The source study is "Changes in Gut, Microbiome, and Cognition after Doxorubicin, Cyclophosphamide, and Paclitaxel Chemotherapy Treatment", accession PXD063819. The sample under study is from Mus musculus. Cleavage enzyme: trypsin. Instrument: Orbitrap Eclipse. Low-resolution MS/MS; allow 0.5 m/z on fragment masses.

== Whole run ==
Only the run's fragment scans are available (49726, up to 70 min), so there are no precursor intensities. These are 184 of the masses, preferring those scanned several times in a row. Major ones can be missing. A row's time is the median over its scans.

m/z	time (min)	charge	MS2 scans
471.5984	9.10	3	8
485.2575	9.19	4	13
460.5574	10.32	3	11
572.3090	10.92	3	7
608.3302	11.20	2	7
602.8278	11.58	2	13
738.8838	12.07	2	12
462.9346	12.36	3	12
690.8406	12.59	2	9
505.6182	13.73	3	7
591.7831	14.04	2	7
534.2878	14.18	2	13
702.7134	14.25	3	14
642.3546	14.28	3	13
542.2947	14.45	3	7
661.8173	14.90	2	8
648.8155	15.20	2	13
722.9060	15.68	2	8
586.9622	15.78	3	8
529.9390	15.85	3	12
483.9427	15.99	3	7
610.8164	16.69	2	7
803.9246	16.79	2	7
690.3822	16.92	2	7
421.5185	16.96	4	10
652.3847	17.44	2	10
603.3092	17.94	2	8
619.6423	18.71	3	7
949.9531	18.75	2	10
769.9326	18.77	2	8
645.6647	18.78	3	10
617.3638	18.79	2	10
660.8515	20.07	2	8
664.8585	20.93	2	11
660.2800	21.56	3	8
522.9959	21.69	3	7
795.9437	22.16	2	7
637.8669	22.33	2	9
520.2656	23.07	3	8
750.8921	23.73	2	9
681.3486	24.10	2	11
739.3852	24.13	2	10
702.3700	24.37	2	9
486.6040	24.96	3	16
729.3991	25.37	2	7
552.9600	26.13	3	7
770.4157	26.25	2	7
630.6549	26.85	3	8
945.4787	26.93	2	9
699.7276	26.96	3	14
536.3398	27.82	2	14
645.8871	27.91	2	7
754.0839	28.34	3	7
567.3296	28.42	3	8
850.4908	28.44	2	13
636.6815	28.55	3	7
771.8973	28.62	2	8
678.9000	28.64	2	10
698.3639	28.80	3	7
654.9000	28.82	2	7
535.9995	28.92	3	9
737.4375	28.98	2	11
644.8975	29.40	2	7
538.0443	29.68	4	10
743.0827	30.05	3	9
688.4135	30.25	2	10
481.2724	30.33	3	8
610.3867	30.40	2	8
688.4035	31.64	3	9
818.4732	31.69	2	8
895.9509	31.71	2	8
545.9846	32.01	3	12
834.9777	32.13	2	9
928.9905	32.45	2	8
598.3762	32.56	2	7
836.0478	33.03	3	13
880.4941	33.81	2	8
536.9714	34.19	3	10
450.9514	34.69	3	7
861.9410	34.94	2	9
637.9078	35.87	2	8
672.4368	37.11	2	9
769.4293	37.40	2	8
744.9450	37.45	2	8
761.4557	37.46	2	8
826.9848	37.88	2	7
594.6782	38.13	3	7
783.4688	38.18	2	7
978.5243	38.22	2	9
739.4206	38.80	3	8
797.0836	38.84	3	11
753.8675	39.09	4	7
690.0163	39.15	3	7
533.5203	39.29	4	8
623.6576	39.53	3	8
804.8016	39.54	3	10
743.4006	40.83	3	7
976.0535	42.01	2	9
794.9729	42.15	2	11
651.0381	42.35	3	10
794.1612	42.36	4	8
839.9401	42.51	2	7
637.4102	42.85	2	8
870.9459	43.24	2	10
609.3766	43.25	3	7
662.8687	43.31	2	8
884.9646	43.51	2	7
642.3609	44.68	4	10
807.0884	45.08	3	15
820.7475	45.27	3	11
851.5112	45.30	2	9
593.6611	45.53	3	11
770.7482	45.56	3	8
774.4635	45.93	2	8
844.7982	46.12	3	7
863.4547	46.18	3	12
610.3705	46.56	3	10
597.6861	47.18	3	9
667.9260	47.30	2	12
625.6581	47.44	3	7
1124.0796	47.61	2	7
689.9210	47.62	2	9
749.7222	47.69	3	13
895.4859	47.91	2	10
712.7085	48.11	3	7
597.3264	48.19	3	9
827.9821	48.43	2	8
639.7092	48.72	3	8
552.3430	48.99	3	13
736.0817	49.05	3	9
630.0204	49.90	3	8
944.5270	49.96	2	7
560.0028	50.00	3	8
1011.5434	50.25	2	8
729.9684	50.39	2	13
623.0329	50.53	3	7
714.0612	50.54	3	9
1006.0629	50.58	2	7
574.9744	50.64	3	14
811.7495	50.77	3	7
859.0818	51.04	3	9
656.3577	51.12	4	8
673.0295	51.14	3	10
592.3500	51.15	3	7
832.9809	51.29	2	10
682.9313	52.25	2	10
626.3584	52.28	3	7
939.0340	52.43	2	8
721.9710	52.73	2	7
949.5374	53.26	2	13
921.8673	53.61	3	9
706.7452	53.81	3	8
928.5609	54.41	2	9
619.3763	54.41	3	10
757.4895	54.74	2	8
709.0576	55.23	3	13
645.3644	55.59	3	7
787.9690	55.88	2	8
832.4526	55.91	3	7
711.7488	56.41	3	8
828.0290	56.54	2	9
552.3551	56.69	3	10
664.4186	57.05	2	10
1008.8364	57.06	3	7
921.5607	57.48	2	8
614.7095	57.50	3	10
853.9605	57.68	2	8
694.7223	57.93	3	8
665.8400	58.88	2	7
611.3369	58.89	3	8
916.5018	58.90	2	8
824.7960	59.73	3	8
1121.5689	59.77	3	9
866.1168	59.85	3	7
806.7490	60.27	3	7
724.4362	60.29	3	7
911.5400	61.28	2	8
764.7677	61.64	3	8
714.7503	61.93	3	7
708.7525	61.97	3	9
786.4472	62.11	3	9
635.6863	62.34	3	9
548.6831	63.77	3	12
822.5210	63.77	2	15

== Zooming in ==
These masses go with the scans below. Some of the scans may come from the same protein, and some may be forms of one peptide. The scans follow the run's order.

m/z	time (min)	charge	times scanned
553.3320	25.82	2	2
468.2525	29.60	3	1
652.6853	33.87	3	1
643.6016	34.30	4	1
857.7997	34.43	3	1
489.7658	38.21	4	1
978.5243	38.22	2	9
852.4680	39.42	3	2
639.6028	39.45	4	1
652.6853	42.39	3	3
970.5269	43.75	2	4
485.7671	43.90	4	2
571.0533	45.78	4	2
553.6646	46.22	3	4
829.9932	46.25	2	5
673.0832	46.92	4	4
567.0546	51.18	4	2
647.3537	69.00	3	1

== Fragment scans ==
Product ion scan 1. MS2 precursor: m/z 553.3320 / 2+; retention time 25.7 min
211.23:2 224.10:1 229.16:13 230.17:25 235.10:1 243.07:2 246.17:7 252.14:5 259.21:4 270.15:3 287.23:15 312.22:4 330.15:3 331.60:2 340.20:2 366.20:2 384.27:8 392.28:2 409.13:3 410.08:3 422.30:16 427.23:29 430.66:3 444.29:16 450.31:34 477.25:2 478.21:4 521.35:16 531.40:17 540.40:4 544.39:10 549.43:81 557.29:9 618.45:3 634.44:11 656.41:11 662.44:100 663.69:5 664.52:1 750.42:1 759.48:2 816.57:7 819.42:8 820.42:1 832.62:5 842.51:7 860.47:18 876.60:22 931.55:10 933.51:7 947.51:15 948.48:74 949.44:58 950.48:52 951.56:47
Explained peaks:
246.17: y2+
444.29: y4+
557.29: y5+
656.41: y6+
819.42: y7+
287.23: b1+
450.31: b2+
549.43: b3+
662.44: b4+
759.48: b5+
860.47: b6+
931.55: b7+
229.16: y2-NH3+
330.15: y3-NH3+
427.23: y4-NH3+
540.40: y5-NH3+
531.40: b3-H2O+
842.51: b6-H2O+
259.21: a1+
422.30: a2+
521.35: a3+
634.44: a4+
832.62: a6+
544.39: p-H2O++
820.42: y7+ iso1
Proposed sequence: (tmt)-GYVLPTAR (prob. 0.99)

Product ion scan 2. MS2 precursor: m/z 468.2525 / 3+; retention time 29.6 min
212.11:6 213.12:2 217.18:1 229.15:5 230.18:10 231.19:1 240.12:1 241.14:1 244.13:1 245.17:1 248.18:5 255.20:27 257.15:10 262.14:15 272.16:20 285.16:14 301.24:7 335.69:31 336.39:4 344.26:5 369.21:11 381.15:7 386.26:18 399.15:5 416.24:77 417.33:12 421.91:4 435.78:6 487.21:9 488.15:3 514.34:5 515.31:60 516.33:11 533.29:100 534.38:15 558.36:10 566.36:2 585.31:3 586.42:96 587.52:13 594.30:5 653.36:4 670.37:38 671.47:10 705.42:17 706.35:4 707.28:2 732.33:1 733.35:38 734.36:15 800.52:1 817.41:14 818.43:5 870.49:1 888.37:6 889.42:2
Explained peaks:
272.16: y2+
386.26: y3+
533.29: y4+
670.37: y5+
335.69: y5++
817.41: y6+
888.37: y7+
301.24: b1+
416.24: b2+
515.31: b3+
586.42: b4+
733.35: b5+
870.49: b6+
566.36: b8++
255.20: y2-NH3+
369.21: y3-NH3+
653.36: y5-NH3+
558.36: a4+
417.33: b2+ iso1
516.33: b3+ iso1
534.38: y4+ iso1
587.52: b4+ iso1
671.47: y5+ iso1
734.36: b5+ iso1
818.43: y6+ iso1
889.42: y7+ iso1
Proposed sequence: (tmt)-ADVAFHFNPR (prob. 0.99)

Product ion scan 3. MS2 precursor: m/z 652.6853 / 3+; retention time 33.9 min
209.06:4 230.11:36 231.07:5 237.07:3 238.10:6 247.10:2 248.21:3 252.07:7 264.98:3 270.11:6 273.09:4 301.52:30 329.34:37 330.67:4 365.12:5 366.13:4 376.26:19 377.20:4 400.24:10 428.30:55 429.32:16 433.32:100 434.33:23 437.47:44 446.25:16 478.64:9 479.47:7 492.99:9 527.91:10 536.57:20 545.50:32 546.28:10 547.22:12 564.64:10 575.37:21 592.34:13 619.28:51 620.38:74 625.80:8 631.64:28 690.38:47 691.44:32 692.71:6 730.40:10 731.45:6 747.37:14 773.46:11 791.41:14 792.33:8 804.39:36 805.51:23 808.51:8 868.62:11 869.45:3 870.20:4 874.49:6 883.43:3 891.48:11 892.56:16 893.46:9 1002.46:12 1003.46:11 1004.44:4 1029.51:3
Explained peaks:
376.26: y1+
433.32: y2+
619.28: y3+
747.37: y4+
804.39: y5+
891.48: y6+
446.25: y6++
329.34: b1+
428.30: b2+
575.37: b3+
730.40: y4-NH3+
874.49: y6-NH3+
1002.46: y7-NH3+
773.46: b5-NH3+
400.24: a2+
377.20: y1+ iso1
429.32: b2+ iso1
434.33: y2+ iso1
731.45: y4-NH3+ iso1
805.51: y5+ iso1
Proposed sequence: (tmt)-VVFNTM(ox)QSGQWGK(tmt) (prob. 0.99)

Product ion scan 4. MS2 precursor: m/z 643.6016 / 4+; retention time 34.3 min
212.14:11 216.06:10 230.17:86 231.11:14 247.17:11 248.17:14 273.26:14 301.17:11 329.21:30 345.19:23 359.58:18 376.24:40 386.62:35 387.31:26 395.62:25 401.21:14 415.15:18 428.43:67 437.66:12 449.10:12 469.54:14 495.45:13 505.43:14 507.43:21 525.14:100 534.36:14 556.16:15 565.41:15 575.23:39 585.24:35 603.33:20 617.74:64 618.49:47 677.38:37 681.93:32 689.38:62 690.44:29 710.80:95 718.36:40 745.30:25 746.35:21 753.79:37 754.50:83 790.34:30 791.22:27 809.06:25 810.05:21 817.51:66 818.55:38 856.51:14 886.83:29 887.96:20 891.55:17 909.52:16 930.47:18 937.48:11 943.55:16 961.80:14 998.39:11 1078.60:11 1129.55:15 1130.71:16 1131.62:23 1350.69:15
Relative to scan 3, the neutral mass is about 615.34 Da heavier. Recurring here: that scan's b1+, b3+ and y1+. Moved by the same mass, divided by the ion's charge: that scan's y6++ to 753.79 (y9++ here).
Explained peaks:
376.24: y1+
505.43: y2+
617.74: y6++
681.93: y7++
710.80: y8++
753.79: y9++
891.55: y11++
329.21: b1+
575.23: b3+
689.38: b4+
790.34: b5+
937.48: b6+
809.06: y10-H2O++
301.17: a1+
690.44: b4+ iso1
Proposed sequence: (tmt)-VVFNTM(ox)QSGQWGK(tmt)EEK(tmt) (prob. 0.99)

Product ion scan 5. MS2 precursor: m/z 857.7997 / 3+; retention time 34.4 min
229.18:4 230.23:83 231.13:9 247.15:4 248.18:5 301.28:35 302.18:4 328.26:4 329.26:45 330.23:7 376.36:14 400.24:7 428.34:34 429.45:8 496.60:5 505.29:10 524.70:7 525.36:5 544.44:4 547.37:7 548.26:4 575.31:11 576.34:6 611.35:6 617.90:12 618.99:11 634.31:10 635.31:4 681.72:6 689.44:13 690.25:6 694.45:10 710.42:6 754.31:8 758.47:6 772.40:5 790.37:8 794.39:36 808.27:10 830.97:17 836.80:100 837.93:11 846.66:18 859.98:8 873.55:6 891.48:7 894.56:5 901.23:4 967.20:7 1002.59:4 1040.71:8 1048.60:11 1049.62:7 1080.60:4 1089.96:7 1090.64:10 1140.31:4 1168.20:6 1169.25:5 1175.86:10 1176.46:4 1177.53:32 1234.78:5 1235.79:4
The same neutral mass as scan 4, in a different charge state and at about the same time. The peaks in common include scan 4's b3+, b4+, b5+, y1+, y2+, y6++, y8++ and y11++.
Explained peaks:
376.36: y1+
505.29: y2+
634.31: y3+
1048.60: y5+
1234.78: y6+
617.90: y6++
710.42: y8++
754.31: y9++
891.48: y11++
329.26: b1+
428.34: b2+
575.31: b3+
689.44: b4+
790.37: b5+
772.40: b5-H2O+
301.28: a1+
400.24: a2+
547.37: a3+
429.45: b2+ iso1
635.31: y3+ iso1
690.25: b4+ iso1
1049.62: y5+ iso1
1235.79: y6+ iso1
Proposed sequence: (tmt)-VVFNTM(ox)QSGQWGK(tmt)EEK(tmt) (prob. 0.99)

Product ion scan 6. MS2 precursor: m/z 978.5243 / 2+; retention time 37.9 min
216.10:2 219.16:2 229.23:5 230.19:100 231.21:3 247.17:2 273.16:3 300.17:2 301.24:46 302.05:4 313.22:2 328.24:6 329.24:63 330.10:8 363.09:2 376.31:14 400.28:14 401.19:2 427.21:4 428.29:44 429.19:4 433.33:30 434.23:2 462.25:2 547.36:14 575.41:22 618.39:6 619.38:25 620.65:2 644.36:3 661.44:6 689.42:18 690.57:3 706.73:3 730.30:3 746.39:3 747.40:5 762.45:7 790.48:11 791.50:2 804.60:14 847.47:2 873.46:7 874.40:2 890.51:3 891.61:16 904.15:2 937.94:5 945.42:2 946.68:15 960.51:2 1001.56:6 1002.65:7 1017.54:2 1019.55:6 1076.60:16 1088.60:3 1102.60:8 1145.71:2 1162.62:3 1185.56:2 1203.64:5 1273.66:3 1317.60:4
Same neutral mass as scan 3, at another charge, but 4 min later. The peaks in common include scan 3's b2+, b3+, y1+, y2+, y3+, y4+, y5+ and y6+.
Explained peaks:
376.31: y1+
433.33: y2+
619.38: y3+
747.40: y4+
804.60: y5+
891.61: y6+
1019.55: y7+
329.24: b1+
428.29: b2+
575.41: b3+
689.42: b4+
790.48: b5+
873.46: y6-H2O+
1001.56: y7-H2O+
301.24: a1+
400.28: a2+
547.36: a3+
661.44: a4+
762.45: a5+
429.19: b2+ iso1
434.23: y2+ iso1
690.57: b4+ iso1
791.50: b5+ iso1
Proposed sequence: (tmt)-VVFNTM(ox)QSGQWGK(tmt) (prob. 0.99)

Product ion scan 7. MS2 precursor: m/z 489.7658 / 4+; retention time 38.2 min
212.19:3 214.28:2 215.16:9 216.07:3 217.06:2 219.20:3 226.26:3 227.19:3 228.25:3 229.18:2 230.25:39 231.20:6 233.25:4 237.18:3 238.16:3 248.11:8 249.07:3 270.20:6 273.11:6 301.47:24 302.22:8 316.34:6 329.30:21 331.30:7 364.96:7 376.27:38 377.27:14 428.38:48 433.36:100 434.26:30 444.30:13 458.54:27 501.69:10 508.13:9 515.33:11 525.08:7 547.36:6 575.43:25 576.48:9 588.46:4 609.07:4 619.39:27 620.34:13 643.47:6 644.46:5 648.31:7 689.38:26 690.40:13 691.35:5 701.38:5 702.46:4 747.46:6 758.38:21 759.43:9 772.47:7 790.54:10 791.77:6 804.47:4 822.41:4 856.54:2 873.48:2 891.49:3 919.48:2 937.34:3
The same neutral mass as scan 3, at another charge, but 4 min later. Recurring here: that scan's b2+, b3+, y1+, y2+, y3+, y4+, y5+ and y6+.
Explained peaks:
376.27: y1+
433.36: y2+
619.39: y3+
747.46: y4+
804.47: y5+
891.49: y6+
329.30: b1+
428.38: b2+
575.43: b3+
689.38: b4+
790.54: b5+
772.47: b5-H2O+
377.27: y1+ iso1
434.26: y2+ iso1
576.48: b3+ iso1
620.34: y3+ iso1
690.40: b4+ iso1
Proposed sequence: (tmt)-VVFNTM(ox)QSGQWGK(tmt) (prob. 0.99)

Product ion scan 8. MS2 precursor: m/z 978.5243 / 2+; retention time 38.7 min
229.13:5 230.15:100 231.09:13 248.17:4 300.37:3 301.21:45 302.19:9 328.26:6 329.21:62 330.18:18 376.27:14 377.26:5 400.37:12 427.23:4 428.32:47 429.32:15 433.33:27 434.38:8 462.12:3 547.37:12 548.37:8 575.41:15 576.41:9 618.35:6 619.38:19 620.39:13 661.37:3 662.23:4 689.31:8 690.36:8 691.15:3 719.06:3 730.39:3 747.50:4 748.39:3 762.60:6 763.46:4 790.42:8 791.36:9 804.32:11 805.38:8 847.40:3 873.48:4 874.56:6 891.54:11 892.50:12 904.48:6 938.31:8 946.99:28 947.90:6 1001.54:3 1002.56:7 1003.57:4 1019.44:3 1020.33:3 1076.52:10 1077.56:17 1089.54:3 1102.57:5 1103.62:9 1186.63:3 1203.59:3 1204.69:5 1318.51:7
Same precursor as scan 6. Shared peaks include scan 6's b4+, b5+, y1+, y2+, y3+, y4+, y5+ and y6+.
Explained peaks:
376.27: y1+
433.33: y2+
619.38: y3+
747.50: y4+
804.32: y5+
891.54: y6+
329.21: b1+
428.32: b2+
575.41: b3+
689.31: b4+
790.42: b5+
730.39: y4-NH3+
873.48: y6-H2O+
874.56: y6-NH3+
1001.54: y7-H2O+
1002.56: y7-NH3+
301.21: a1+
400.37: a2+
547.37: a3+
661.37: a4+
377.26: y1+ iso1
429.32: b2+ iso1
434.38: y2+ iso1
1003.57: y7-NH3+ iso1
Proposed sequence: (tmt)-VVFNTM(ox)QSGQWGK(tmt) (prob. 0.99)

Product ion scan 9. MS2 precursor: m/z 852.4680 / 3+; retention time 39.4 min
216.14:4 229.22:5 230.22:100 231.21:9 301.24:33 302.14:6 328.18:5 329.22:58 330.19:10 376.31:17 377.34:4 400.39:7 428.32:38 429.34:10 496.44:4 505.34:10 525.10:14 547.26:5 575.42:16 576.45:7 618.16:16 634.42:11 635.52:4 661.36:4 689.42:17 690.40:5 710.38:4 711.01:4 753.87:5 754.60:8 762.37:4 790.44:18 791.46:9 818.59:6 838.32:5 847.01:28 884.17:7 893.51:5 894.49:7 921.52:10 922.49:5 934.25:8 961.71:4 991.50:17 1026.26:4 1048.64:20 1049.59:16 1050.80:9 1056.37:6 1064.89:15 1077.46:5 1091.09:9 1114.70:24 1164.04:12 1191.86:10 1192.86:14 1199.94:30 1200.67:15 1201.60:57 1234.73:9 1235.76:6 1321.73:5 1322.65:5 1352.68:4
Against scan 5, this peptide measures about 16.00 Da lighter. The peaks in common include scan 5's b5+, y1+, y2+, y3+, y5+, y6+, y6++ and y9++.
Explained peaks:
376.31: y1+
505.34: y2+
634.42: y3+
496.44: y4++
1048.64: y5+
1234.73: y6+
618.16: y6++
753.87: y9++
934.25: y12++
1064.89: y14++
329.22: b1+
428.32: b2+
575.42: b3+
689.42: b4+
790.44: b5+
921.52: b6+
1321.73: b10+
961.71: b13++
1026.26: b14++
301.24: a1+
400.39: a2+
893.51: a6+
991.50: y13++ or y4+
377.34: y1+ iso1
429.34: b2+ iso1
576.45: b3+ iso1
635.52: y3+ iso1
690.40: b4+ iso1
791.46: b5+ iso1
922.49: b6+ iso1
1235.76: y6+ iso1
1322.65: b10+ iso1
Proposed sequence: (tmt)-VVFNTMQSGQWGK(tmt)EEK(tmt) (prob. 0.99)

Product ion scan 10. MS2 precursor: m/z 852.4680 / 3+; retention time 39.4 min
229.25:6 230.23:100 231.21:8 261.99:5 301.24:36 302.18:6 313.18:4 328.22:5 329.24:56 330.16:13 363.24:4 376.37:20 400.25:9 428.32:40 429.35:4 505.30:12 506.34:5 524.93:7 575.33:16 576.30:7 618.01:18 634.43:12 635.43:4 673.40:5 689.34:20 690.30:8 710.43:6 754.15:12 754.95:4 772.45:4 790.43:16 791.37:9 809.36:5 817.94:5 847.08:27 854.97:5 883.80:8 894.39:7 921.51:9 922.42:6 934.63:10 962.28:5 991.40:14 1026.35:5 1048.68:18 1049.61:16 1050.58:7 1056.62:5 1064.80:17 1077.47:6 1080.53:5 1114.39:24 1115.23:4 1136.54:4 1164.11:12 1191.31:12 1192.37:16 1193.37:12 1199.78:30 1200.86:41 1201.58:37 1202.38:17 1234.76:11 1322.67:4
The same precursor as scan 9 and at about the same time. Recurring here: that scan's y1+, y2+, y3+, y5+, y6+, y6++, y9++ and y14++.
Explained peaks:
376.37: y1+
505.30: y2+
634.43: y3+
1048.68: y5+
524.93: y5++
1234.76: y6+
618.01: y6++
710.43: y8++
754.15: y9++
817.94: y10++
883.80: y11++
991.40: y13++
1064.80: y14++
1114.39: y15++
329.24: b1+
428.32: b2+
575.33: b3+
689.34: b4+
790.43: b5+
921.51: b6+
1136.54: b8+
772.45: b5-H2O+
301.24: a1+
400.25: a2+
429.35: b2+ iso1
506.34: y2+ iso1
576.30: b3+ iso1
635.43: y3+ iso1
690.30: b4+ iso1
791.37: b5+ iso1
922.42: b6+ iso1
Proposed sequence: (tmt)-VVFNTMQSGQWGK(tmt)EEK(tmt) (prob. 0.99)

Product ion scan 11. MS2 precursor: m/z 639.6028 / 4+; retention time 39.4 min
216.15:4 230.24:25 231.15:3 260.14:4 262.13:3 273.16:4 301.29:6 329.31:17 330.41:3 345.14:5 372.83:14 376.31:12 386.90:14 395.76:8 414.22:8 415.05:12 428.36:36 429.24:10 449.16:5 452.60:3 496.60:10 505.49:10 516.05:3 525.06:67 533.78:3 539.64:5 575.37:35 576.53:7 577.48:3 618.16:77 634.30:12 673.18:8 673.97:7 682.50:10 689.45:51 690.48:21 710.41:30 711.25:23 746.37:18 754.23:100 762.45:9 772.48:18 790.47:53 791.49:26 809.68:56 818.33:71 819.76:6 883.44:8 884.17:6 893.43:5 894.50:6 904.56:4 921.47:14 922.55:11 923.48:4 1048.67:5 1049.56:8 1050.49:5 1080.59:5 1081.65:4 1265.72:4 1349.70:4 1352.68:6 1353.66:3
The same neutral mass as scan 9, in a different charge state and at about the same time. Recurring here: that scan's b5+, b6+, y1+, y2+, y3+, y4++, y5+ and y6++.
Explained peaks:
376.31: y1+
505.49: y2+
634.30: y3+
496.60: y4++
1048.67: y5+
525.06: y5++
618.16: y6++
710.41: y8++
818.33: y10++
883.44: y11++
329.31: b1+
428.36: b2+
575.37: b3+
689.45: b4+
790.47: b5+
395.76: b5++
921.47: b6+
1049.56: b7+
772.48: b5-H2O+
904.56: b6-NH3+
301.29: a1+
762.45: a5+
754.23: y9++ or b11++
429.24: b2+ iso1
576.53: b3+ iso1
690.48: b4+ iso1
791.49: b5+ iso1
922.55: b6+ iso1
1050.49: b7+ iso1
Proposed sequence: (tmt)-VVFNTMQSGQWGK(tmt)EEK(tmt) (prob. 0.99)

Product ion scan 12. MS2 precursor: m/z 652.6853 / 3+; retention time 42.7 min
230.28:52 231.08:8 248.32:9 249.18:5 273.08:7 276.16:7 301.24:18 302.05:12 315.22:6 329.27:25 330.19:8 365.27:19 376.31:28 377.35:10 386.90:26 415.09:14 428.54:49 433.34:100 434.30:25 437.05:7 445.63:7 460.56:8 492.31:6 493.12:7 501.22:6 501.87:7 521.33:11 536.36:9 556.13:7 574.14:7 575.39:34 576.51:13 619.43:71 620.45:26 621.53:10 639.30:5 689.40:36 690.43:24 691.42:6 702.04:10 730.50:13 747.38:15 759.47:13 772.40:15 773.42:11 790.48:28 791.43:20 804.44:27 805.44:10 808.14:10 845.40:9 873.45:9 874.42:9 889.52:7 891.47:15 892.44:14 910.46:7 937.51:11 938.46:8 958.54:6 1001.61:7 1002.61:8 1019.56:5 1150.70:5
Same precursor as scan 3, but 9 min later. Shared peaks include that scan's b1+, b3+, y1+, y2+, y3+, y4+, y5+ and y6+.
Explained peaks:
376.31: y1+
433.34: y2+
619.43: y3+
747.38: y4+
804.44: y5+
891.47: y6+
1019.56: y7+
329.27: b1+
575.39: b3+
689.40: b4+
790.48: b5+
937.51: b6+
730.50: y4-NH3+
873.45: y6-H2O+
1001.61: y7-H2O+
772.40: b5-H2O+
301.24: a1+
434.30: y2+ iso1
576.51: b3+ iso1
620.45: y3+ iso1
805.44: y5+ iso1
938.46: b6+ iso1
Proposed sequence: (tmt)-VVFNTM(ox)QSGQWGK(tmt) (prob. 0.99)

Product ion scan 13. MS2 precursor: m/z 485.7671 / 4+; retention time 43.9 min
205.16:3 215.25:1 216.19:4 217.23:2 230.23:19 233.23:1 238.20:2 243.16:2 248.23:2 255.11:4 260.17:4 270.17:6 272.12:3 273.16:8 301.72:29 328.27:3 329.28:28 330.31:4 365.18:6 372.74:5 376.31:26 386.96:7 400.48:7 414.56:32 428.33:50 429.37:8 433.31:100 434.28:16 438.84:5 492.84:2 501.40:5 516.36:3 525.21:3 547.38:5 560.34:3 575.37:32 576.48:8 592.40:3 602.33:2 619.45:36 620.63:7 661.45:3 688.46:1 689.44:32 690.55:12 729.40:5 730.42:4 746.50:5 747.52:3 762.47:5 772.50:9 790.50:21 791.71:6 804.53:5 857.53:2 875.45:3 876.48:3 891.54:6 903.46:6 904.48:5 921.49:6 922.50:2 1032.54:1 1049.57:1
Against scan 6, the neutral mass is about 15.99 Da lighter. The peaks in common include scan 6's b3+, b4+, b5+, y1+, y2+, y3+, y5+ and y6+.
Explained peaks:
376.31: y1+
433.31: y2+
619.45: y3+
804.53: y5+
891.54: y6+
329.28: b1+
428.33: b2+
575.37: b3+
689.44: b4+
790.50: b5+
921.49: b6+
1049.57: b7+
772.50: b5-H2O+
547.38: a3+
762.47: a5+
429.37: b2+ iso1
434.28: y2+ iso1
576.48: b3+ iso1
620.63: y3+ iso1
690.55: b4+ iso1
922.50: b6+ iso1
Proposed sequence: (tmt)-VVFNTMQSGQWGK(tmt) (prob. 0.99)

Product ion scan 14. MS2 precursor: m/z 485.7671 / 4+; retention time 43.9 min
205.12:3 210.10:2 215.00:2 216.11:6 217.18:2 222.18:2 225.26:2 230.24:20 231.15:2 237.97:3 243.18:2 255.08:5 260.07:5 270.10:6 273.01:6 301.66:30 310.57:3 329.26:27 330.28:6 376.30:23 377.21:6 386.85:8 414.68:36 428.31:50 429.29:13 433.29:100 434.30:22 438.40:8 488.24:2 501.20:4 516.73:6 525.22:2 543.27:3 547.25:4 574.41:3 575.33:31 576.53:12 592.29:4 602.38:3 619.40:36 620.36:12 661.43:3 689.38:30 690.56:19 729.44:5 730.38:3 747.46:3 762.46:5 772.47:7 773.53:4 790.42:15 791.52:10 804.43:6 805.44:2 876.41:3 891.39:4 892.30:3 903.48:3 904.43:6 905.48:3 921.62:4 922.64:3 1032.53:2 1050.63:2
The same precursor as scan 13 and at about the same time. The peaks in common include that scan's b4+, b5+, b6+, y1+, y2+, y3+, y5+ and y6+.
Explained peaks:
376.30: y1+
433.29: y2+
619.40: y3+
747.46: y4+
804.43: y5+
891.39: y6+
329.26: b1+
428.31: b2+
575.33: b3+
689.38: b4+
790.42: b5+
921.62: b6+
602.38: y3-NH3+
729.44: y4-H2O+
772.47: b5-H2O+
903.48: b6-H2O+
904.43: b6-NH3+
762.46: a5+
377.21: y1+ iso1
429.29: b2+ iso1
434.30: y2+ iso1
620.36: y3+ iso1
791.52: b5+ iso1
805.44: y5+ iso1
892.30: y6+ iso1
905.48: b6-NH3+ iso1
Proposed sequence: (tmt)-VVFNTMQSGQWGK(tmt) (prob. 0.99)

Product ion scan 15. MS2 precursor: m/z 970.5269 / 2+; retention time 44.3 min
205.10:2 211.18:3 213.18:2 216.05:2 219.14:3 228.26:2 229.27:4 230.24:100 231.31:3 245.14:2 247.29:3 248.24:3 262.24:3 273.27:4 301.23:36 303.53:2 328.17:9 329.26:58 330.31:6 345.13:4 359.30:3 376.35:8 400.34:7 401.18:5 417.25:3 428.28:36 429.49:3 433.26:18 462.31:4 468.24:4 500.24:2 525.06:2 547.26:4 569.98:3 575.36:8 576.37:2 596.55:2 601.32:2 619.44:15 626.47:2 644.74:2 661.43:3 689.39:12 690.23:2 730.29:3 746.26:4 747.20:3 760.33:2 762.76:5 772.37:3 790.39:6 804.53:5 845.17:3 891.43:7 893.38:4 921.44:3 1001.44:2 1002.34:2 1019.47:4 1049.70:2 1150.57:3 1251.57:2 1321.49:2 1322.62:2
The same neutral mass as scan 13, at another charge and at about the same time. Recurring here: scan 13's b4+, b5+, b6+, y1+, y2+, y3+, y5+ and y6+.
Explained peaks:
376.35: y1+
433.26: y2+
619.44: y3+
804.53: y5+
891.43: y6+
1019.47: y7+
1150.57: y8+
1251.57: y9+
329.26: b1+
428.28: b2+
575.36: b3+
689.39: b4+
790.39: b5+
921.44: b6+
359.30: y1-NH3+
601.32: y3-H2O+
730.29: y4-NH3+
1001.44: y7-H2O+
772.37: b5-H2O+
301.23: a1+
400.34: a2+
547.26: a3+
661.43: a4+
576.37: b3+ iso1
690.23: b4+ iso1
Proposed sequence: (tmt)-VVFNTMQSGQWGK(tmt) (prob. 0.99)

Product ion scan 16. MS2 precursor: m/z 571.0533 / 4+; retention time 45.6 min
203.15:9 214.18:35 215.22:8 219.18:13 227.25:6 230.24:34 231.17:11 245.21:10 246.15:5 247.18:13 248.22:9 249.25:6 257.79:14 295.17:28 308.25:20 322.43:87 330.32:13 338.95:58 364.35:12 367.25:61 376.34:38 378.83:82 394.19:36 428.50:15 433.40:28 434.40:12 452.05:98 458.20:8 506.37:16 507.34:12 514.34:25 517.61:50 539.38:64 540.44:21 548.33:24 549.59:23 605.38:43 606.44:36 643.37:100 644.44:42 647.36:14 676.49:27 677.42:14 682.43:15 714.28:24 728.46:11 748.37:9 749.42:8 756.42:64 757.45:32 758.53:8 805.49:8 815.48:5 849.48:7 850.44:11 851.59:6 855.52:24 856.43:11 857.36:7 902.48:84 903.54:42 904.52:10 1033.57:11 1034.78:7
Explained peaks:
376.34: y1+
539.38: y2+
676.49: y3+
338.95: y3++
805.49: y4+
902.48: y5+
452.05: y5++
1033.57: y6+
714.28: y9++
367.25: b1+
514.34: b2+
257.79: b2++
643.37: b3+
322.43: b3++
756.42: b4+
378.83: b4++
855.52: b5+
428.50: b5++
728.46: a4+
540.44: y2+ iso1
644.44: b3+ iso1
677.42: y3+ iso1
757.45: b4+ iso1
856.43: b5+ iso1
903.54: y5+ iso1
Proposed sequence: (tmt)-HFELVFM(ox)VMPEHYK(tmt) (prob. 0.85) or (tmt)-HFELVFMVM(ox)PEHYK(tmt) (prob. 0.10)

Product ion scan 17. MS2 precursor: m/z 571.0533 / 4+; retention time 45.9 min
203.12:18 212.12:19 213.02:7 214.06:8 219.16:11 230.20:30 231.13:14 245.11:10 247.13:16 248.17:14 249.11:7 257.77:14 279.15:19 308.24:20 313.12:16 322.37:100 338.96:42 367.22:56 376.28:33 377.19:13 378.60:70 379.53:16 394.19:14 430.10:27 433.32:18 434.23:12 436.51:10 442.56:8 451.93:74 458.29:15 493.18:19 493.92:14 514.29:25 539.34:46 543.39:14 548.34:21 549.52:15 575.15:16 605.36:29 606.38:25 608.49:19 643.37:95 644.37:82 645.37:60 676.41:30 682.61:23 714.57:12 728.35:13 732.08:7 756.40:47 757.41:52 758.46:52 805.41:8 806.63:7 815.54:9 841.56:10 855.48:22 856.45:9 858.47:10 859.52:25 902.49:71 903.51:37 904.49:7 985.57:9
The same precursor as scan 16 and at about the same time. The peaks in common include that scan's b5+, y1+, y2+, y3+, y3++, y4+, y5+ and y5++.
Explained peaks:
376.28: y1+
539.34: y2+
676.41: y3+
338.96: y3++
805.41: y4+
902.49: y5+
451.93: y5++
367.22: b1+
514.29: b2+
257.77: b2++
643.37: b3+
322.37: b3++
756.40: b4+
855.48: b5+
378.60: y7+++ or b4++
856.45: b5+ iso1
903.51: y5+ iso1
Proposed sequence: (tmt)-HFELVFM(ox)VMPEHYK(tmt) (prob. 0.85) or (tmt)-HFELVFMVM(ox)PEHYK(tmt) (prob. 0.15)

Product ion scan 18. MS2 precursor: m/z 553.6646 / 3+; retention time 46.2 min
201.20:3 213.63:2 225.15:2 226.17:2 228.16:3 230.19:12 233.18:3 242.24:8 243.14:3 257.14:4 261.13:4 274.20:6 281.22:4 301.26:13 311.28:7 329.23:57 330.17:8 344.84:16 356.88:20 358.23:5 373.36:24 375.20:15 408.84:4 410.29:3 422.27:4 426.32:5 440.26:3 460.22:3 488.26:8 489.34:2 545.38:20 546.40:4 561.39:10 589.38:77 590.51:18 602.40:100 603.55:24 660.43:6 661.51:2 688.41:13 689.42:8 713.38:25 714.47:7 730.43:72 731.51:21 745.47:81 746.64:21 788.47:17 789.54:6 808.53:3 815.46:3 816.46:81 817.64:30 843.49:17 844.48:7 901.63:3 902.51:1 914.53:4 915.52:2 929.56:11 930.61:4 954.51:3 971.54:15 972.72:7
Explained peaks:
274.20: y2+
375.20: y3+
488.26: y4+
545.38: y5+
602.40: y6+
730.43: y7+
843.49: y8+
422.27: y8++
914.53: y9+
971.54: y10+
329.23: b1+
426.32: b2+
589.38: b3+
688.41: b4+
344.84: b4++
745.47: b5+
373.36: b5++
816.46: b6+
929.56: b7+
257.14: y2-NH3+
358.23: y3-NH3+
713.38: y7-NH3+
356.88: y7-H2O++
954.51: y10-NH3+
301.26: a1+
561.39: a3+
660.43: a4+
788.47: a6+
489.34: y4+ iso1
546.40: y5+ iso1
590.51: b3+ iso1
603.55: y6+ iso1
689.42: b4+ iso1
714.47: y7-NH3+ iso1
731.51: y7+ iso1
746.64: b5+ iso1
817.64: b6+ iso1
844.48: y8+ iso1
915.52: y9+ iso1
930.61: b7+ iso1
972.72: y10+ iso1
Proposed sequence: (tmt)-VPYVGALQGGLTVR (prob. 0.99)

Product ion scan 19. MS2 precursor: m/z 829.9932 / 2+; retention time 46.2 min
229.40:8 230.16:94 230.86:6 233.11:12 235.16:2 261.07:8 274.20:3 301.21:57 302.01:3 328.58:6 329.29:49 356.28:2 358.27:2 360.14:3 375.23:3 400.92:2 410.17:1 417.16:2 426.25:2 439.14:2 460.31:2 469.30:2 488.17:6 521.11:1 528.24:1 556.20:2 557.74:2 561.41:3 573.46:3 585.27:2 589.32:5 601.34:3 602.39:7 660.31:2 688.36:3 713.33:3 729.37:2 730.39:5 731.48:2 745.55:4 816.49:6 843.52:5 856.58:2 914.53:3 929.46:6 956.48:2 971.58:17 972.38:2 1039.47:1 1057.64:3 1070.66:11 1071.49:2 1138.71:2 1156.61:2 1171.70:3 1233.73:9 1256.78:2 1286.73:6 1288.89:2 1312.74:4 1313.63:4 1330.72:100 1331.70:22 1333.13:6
Same neutral mass as scan 18, in a different charge state and at about the same time. The peaks in common include that scan's b7+, y2+, y3+, y6+, y7+, y8+, y9+ and y10+.
Explained peaks:
274.20: y2+
375.23: y3+
602.39: y6+
730.39: y7+
843.52: y8+
914.53: y9+
971.58: y10+
1070.66: y11+
1233.73: y12+
1330.72: y13+
329.29: b1+
426.25: b2+
589.32: b3+
688.36: b4+
745.55: b5+
816.49: b6+
929.46: b7+
1057.64: b8+
1171.70: b10+
358.27: y3-NH3+
713.33: y7-NH3+
1312.74: y13-H2O+
301.21: a1+
561.41: a3+
1256.78: a11+
731.48: y7+ iso1
1071.49: y11+ iso1
1313.63: y13-H2O+ iso1
1331.70: y13+ iso1
Proposed sequence: (tmt)-VPYVGALQGGLTVR (prob. 0.99)

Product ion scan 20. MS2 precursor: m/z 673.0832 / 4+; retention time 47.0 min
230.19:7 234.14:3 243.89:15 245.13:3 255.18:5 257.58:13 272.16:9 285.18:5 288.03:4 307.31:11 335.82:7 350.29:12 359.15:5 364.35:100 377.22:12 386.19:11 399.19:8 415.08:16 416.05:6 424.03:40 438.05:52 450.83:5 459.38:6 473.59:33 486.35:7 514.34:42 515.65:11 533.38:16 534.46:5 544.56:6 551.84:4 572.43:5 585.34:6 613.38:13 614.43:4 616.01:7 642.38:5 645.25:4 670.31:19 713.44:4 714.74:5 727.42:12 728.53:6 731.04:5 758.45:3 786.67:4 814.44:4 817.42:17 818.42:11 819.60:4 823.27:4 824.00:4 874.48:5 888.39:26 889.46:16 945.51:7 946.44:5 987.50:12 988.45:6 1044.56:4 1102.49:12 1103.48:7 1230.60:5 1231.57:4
Compared with scan 2, the neutral mass is about 1286.57 Da heavier. Shared peaks include that scan's y2+, y3+, y4+, y5+, y5++, y6+ and y7+.
Explained peaks:
272.16: y2+
386.19: y3+
533.38: y4+
670.31: y5+
335.82: y5++
817.42: y6+
888.39: y7+
987.50: y8+
1102.49: y9+
1230.60: y11+
823.27: y15++
377.22: b1+
514.34: b2+
257.58: b2++
613.38: b3+
307.31: b3++
727.42: b4+
364.35: b4++
874.48: b5+
438.05: b5++
945.51: b6+
473.59: b6++
1044.56: b7+
255.18: y2-NH3+
486.35: a2+
585.34: a3+
534.46: y4+ iso1
614.43: b3+ iso1
728.53: b4+ iso1
818.42: y6+ iso1
889.46: y7+ iso1
946.44: b6+ iso1
988.45: y8+ iso1
1103.48: y9+ iso1
1231.57: y11+ iso1
Proposed sequence: (tmt)-FHVNFAVGQDDGADVAFHFNPR (prob. 0.99)

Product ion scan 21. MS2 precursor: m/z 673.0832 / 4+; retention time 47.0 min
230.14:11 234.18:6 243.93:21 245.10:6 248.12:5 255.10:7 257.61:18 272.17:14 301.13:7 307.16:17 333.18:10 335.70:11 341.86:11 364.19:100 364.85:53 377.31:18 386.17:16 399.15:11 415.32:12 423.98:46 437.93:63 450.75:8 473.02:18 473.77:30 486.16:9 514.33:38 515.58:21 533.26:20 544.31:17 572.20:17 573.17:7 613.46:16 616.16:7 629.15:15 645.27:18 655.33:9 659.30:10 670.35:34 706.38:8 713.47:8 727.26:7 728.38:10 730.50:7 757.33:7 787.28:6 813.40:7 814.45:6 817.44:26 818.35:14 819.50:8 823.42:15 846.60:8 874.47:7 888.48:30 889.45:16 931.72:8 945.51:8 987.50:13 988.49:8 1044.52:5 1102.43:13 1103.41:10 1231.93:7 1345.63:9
The same precursor as scan 20 and at about the same time. The peaks in common include scan 20's y4+, y5+, y5++, y6+, y7+, y8+, y9+ and y15++.
Explained peaks:
272.17: y2+
386.17: y3+
533.26: y4+
670.35: y5+
335.70: y5++
817.44: y6+
888.48: y7+
987.50: y8+
1102.43: y9+
616.16: y11++
1345.63: y12+
823.42: y15++
655.33: y18+++
377.31: b1+
514.33: b2+
257.61: b2++
613.46: b3+
307.16: b3++
364.19: b4++
874.47: b5+
437.93: b5++
945.51: b6+
1044.52: b7+
730.50: b11++
255.10: y2-NH3+
846.60: a5+
818.35: y6+ iso1
889.45: y7+ iso1
988.49: y8+ iso1
1103.41: y9+ iso1
Proposed sequence: (tmt)-FHVNFAVGQDDGADVAFHFNPR (prob. 0.99)

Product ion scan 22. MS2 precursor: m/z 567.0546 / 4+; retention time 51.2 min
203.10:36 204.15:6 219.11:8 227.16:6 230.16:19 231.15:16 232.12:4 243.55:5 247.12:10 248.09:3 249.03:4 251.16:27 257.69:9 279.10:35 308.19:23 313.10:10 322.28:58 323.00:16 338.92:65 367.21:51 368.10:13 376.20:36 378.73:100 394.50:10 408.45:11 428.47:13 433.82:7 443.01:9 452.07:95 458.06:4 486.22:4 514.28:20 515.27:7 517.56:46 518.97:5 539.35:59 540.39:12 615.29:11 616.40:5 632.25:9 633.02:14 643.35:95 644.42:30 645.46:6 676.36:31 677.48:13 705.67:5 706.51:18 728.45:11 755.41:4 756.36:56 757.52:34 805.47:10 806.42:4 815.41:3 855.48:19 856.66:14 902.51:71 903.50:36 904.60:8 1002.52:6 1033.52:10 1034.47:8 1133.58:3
Compared with scan 16, this peptide measures about 15.99 Da lighter. Shared peaks include that scan's b5++, y1+, y2+, y3+, y3++, y4+, y5+ and y6+.
Explained peaks:
376.20: y1+
539.35: y2+
676.36: y3+
338.92: y3++
805.47: y4+
902.51: y5+
1033.52: y6+
632.25: y8++
755.41: y10++
367.21: b1+
514.28: b2+
257.69: b2++
643.35: b3+
322.28: b3++
756.36: b4+
378.73: b4++
855.48: b5+
428.47: b5++
1002.52: b6+
1133.58: b7+
486.22: a2+
615.29: a3+
728.45: a4+
368.10: b1+ iso1
515.27: b2+ iso1
540.39: y2+ iso1
644.42: b3+ iso1
677.48: y3+ iso1
757.52: b4+ iso1
806.42: y4+ iso1
903.50: y5+ iso1
1034.47: y6+ iso1
Proposed sequence: (tmt)-HFELVFMVMPEHYK(tmt) (prob. 0.99)

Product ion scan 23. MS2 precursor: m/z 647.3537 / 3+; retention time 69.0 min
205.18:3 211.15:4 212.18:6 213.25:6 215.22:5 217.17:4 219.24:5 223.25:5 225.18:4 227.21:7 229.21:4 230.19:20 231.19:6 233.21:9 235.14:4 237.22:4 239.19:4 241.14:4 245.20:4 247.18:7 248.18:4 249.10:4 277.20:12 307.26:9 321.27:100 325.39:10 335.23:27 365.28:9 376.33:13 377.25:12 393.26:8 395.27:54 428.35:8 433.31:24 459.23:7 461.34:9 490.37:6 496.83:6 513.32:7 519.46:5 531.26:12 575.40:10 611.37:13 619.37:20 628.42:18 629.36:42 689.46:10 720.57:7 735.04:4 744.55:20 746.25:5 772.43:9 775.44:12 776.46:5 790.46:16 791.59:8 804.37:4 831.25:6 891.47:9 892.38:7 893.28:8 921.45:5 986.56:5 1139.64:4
The same neutral mass as scan 13, at another charge, but 25 min later. Recurring here: scan 13's b4+, b5+, b6+, y1+, y2+, y3+, y5+ and y6+.
Explained peaks:
376.33: y1+
433.31: y2+
217.17: y2++
619.37: y3+
804.37: y5+
891.47: y6+
428.35: b2+
575.40: b3+
689.46: b4+
790.46: b5+
921.45: b6+
461.34: b6++
772.43: b5-H2O+
791.59: b5+ iso1
892.38: y6+ iso1
Proposed sequence: (tmt)-VVFNTMQSGQWGK(tmt) (prob. 0.90)

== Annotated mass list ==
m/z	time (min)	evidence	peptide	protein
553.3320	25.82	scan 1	(tmt)-GYVLPTAR	Lgals4
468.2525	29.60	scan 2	(tmt)-ADVAFHFNPR	Lgals4 (or a close relative)
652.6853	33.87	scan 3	(tmt)-VVFNTM(ox)QSGQWGK(tmt)	Lgals4
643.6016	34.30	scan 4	(tmt)-VVFNTM(ox)QSGQWGK(tmt)EEK(tmt)	Lgals4
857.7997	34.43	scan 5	(tmt)-VVFNTM(ox)QSGQWGK(tmt)EEK(tmt)	Lgals4
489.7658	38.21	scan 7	(tmt)-VVFNTM(ox)QSGQWGK(tmt)	Lgals4
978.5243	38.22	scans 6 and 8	(tmt)-VVFNTM(ox)QSGQWGK(tmt)	Lgals4
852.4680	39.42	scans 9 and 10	(tmt)-VVFNTMQSGQWGK(tmt)EEK(tmt)	Lgals4
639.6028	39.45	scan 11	(tmt)-VVFNTMQSGQWGK(tmt)EEK(tmt)	Lgals4
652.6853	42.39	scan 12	(tmt)-VVFNTM(ox)QSGQWGK(tmt)	Lgals4
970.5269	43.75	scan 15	(tmt)-VVFNTMQSGQWGK(tmt)	Lgals4
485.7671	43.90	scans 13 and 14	(tmt)-VVFNTMQSGQWGK(tmt)	Lgals4
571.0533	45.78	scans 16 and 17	(tmt)-HFELVFM(ox)VMPEHYK(tmt) (site uncertain)	Lgals4 (or a close relative)
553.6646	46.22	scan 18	(tmt)-VPYVGALQGGLTVR	Lgals4
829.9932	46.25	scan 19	(tmt)-VPYVGALQGGLTVR	Lgals4
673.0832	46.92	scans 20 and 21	(tmt)-FHVNFAVGQDDGADVAFHFNPR	Lgals4 (or a close relative)
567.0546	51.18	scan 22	(tmt)-HFELVFMVMPEHYK(tmt)	Lgals4 (or a close relative)
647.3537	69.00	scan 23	(tmt)-VVFNTMQSGQWGK(tmt)	Lgals4

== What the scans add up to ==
- Scans 1, 2, 3, 4, 5, 6, 7, 8, 9, 10, 11, 12, 13, 14, 15, 16, 17, 18, 19, 20, 21, 22 and 23: 7 peptides of Galectin-4 (Lgals4, Q8K419). These scans cover residues 46-67, 74-89, 100-113, 196-209 and 216-223 of its 326 residues. 3 of the peptides could also come from a close relative.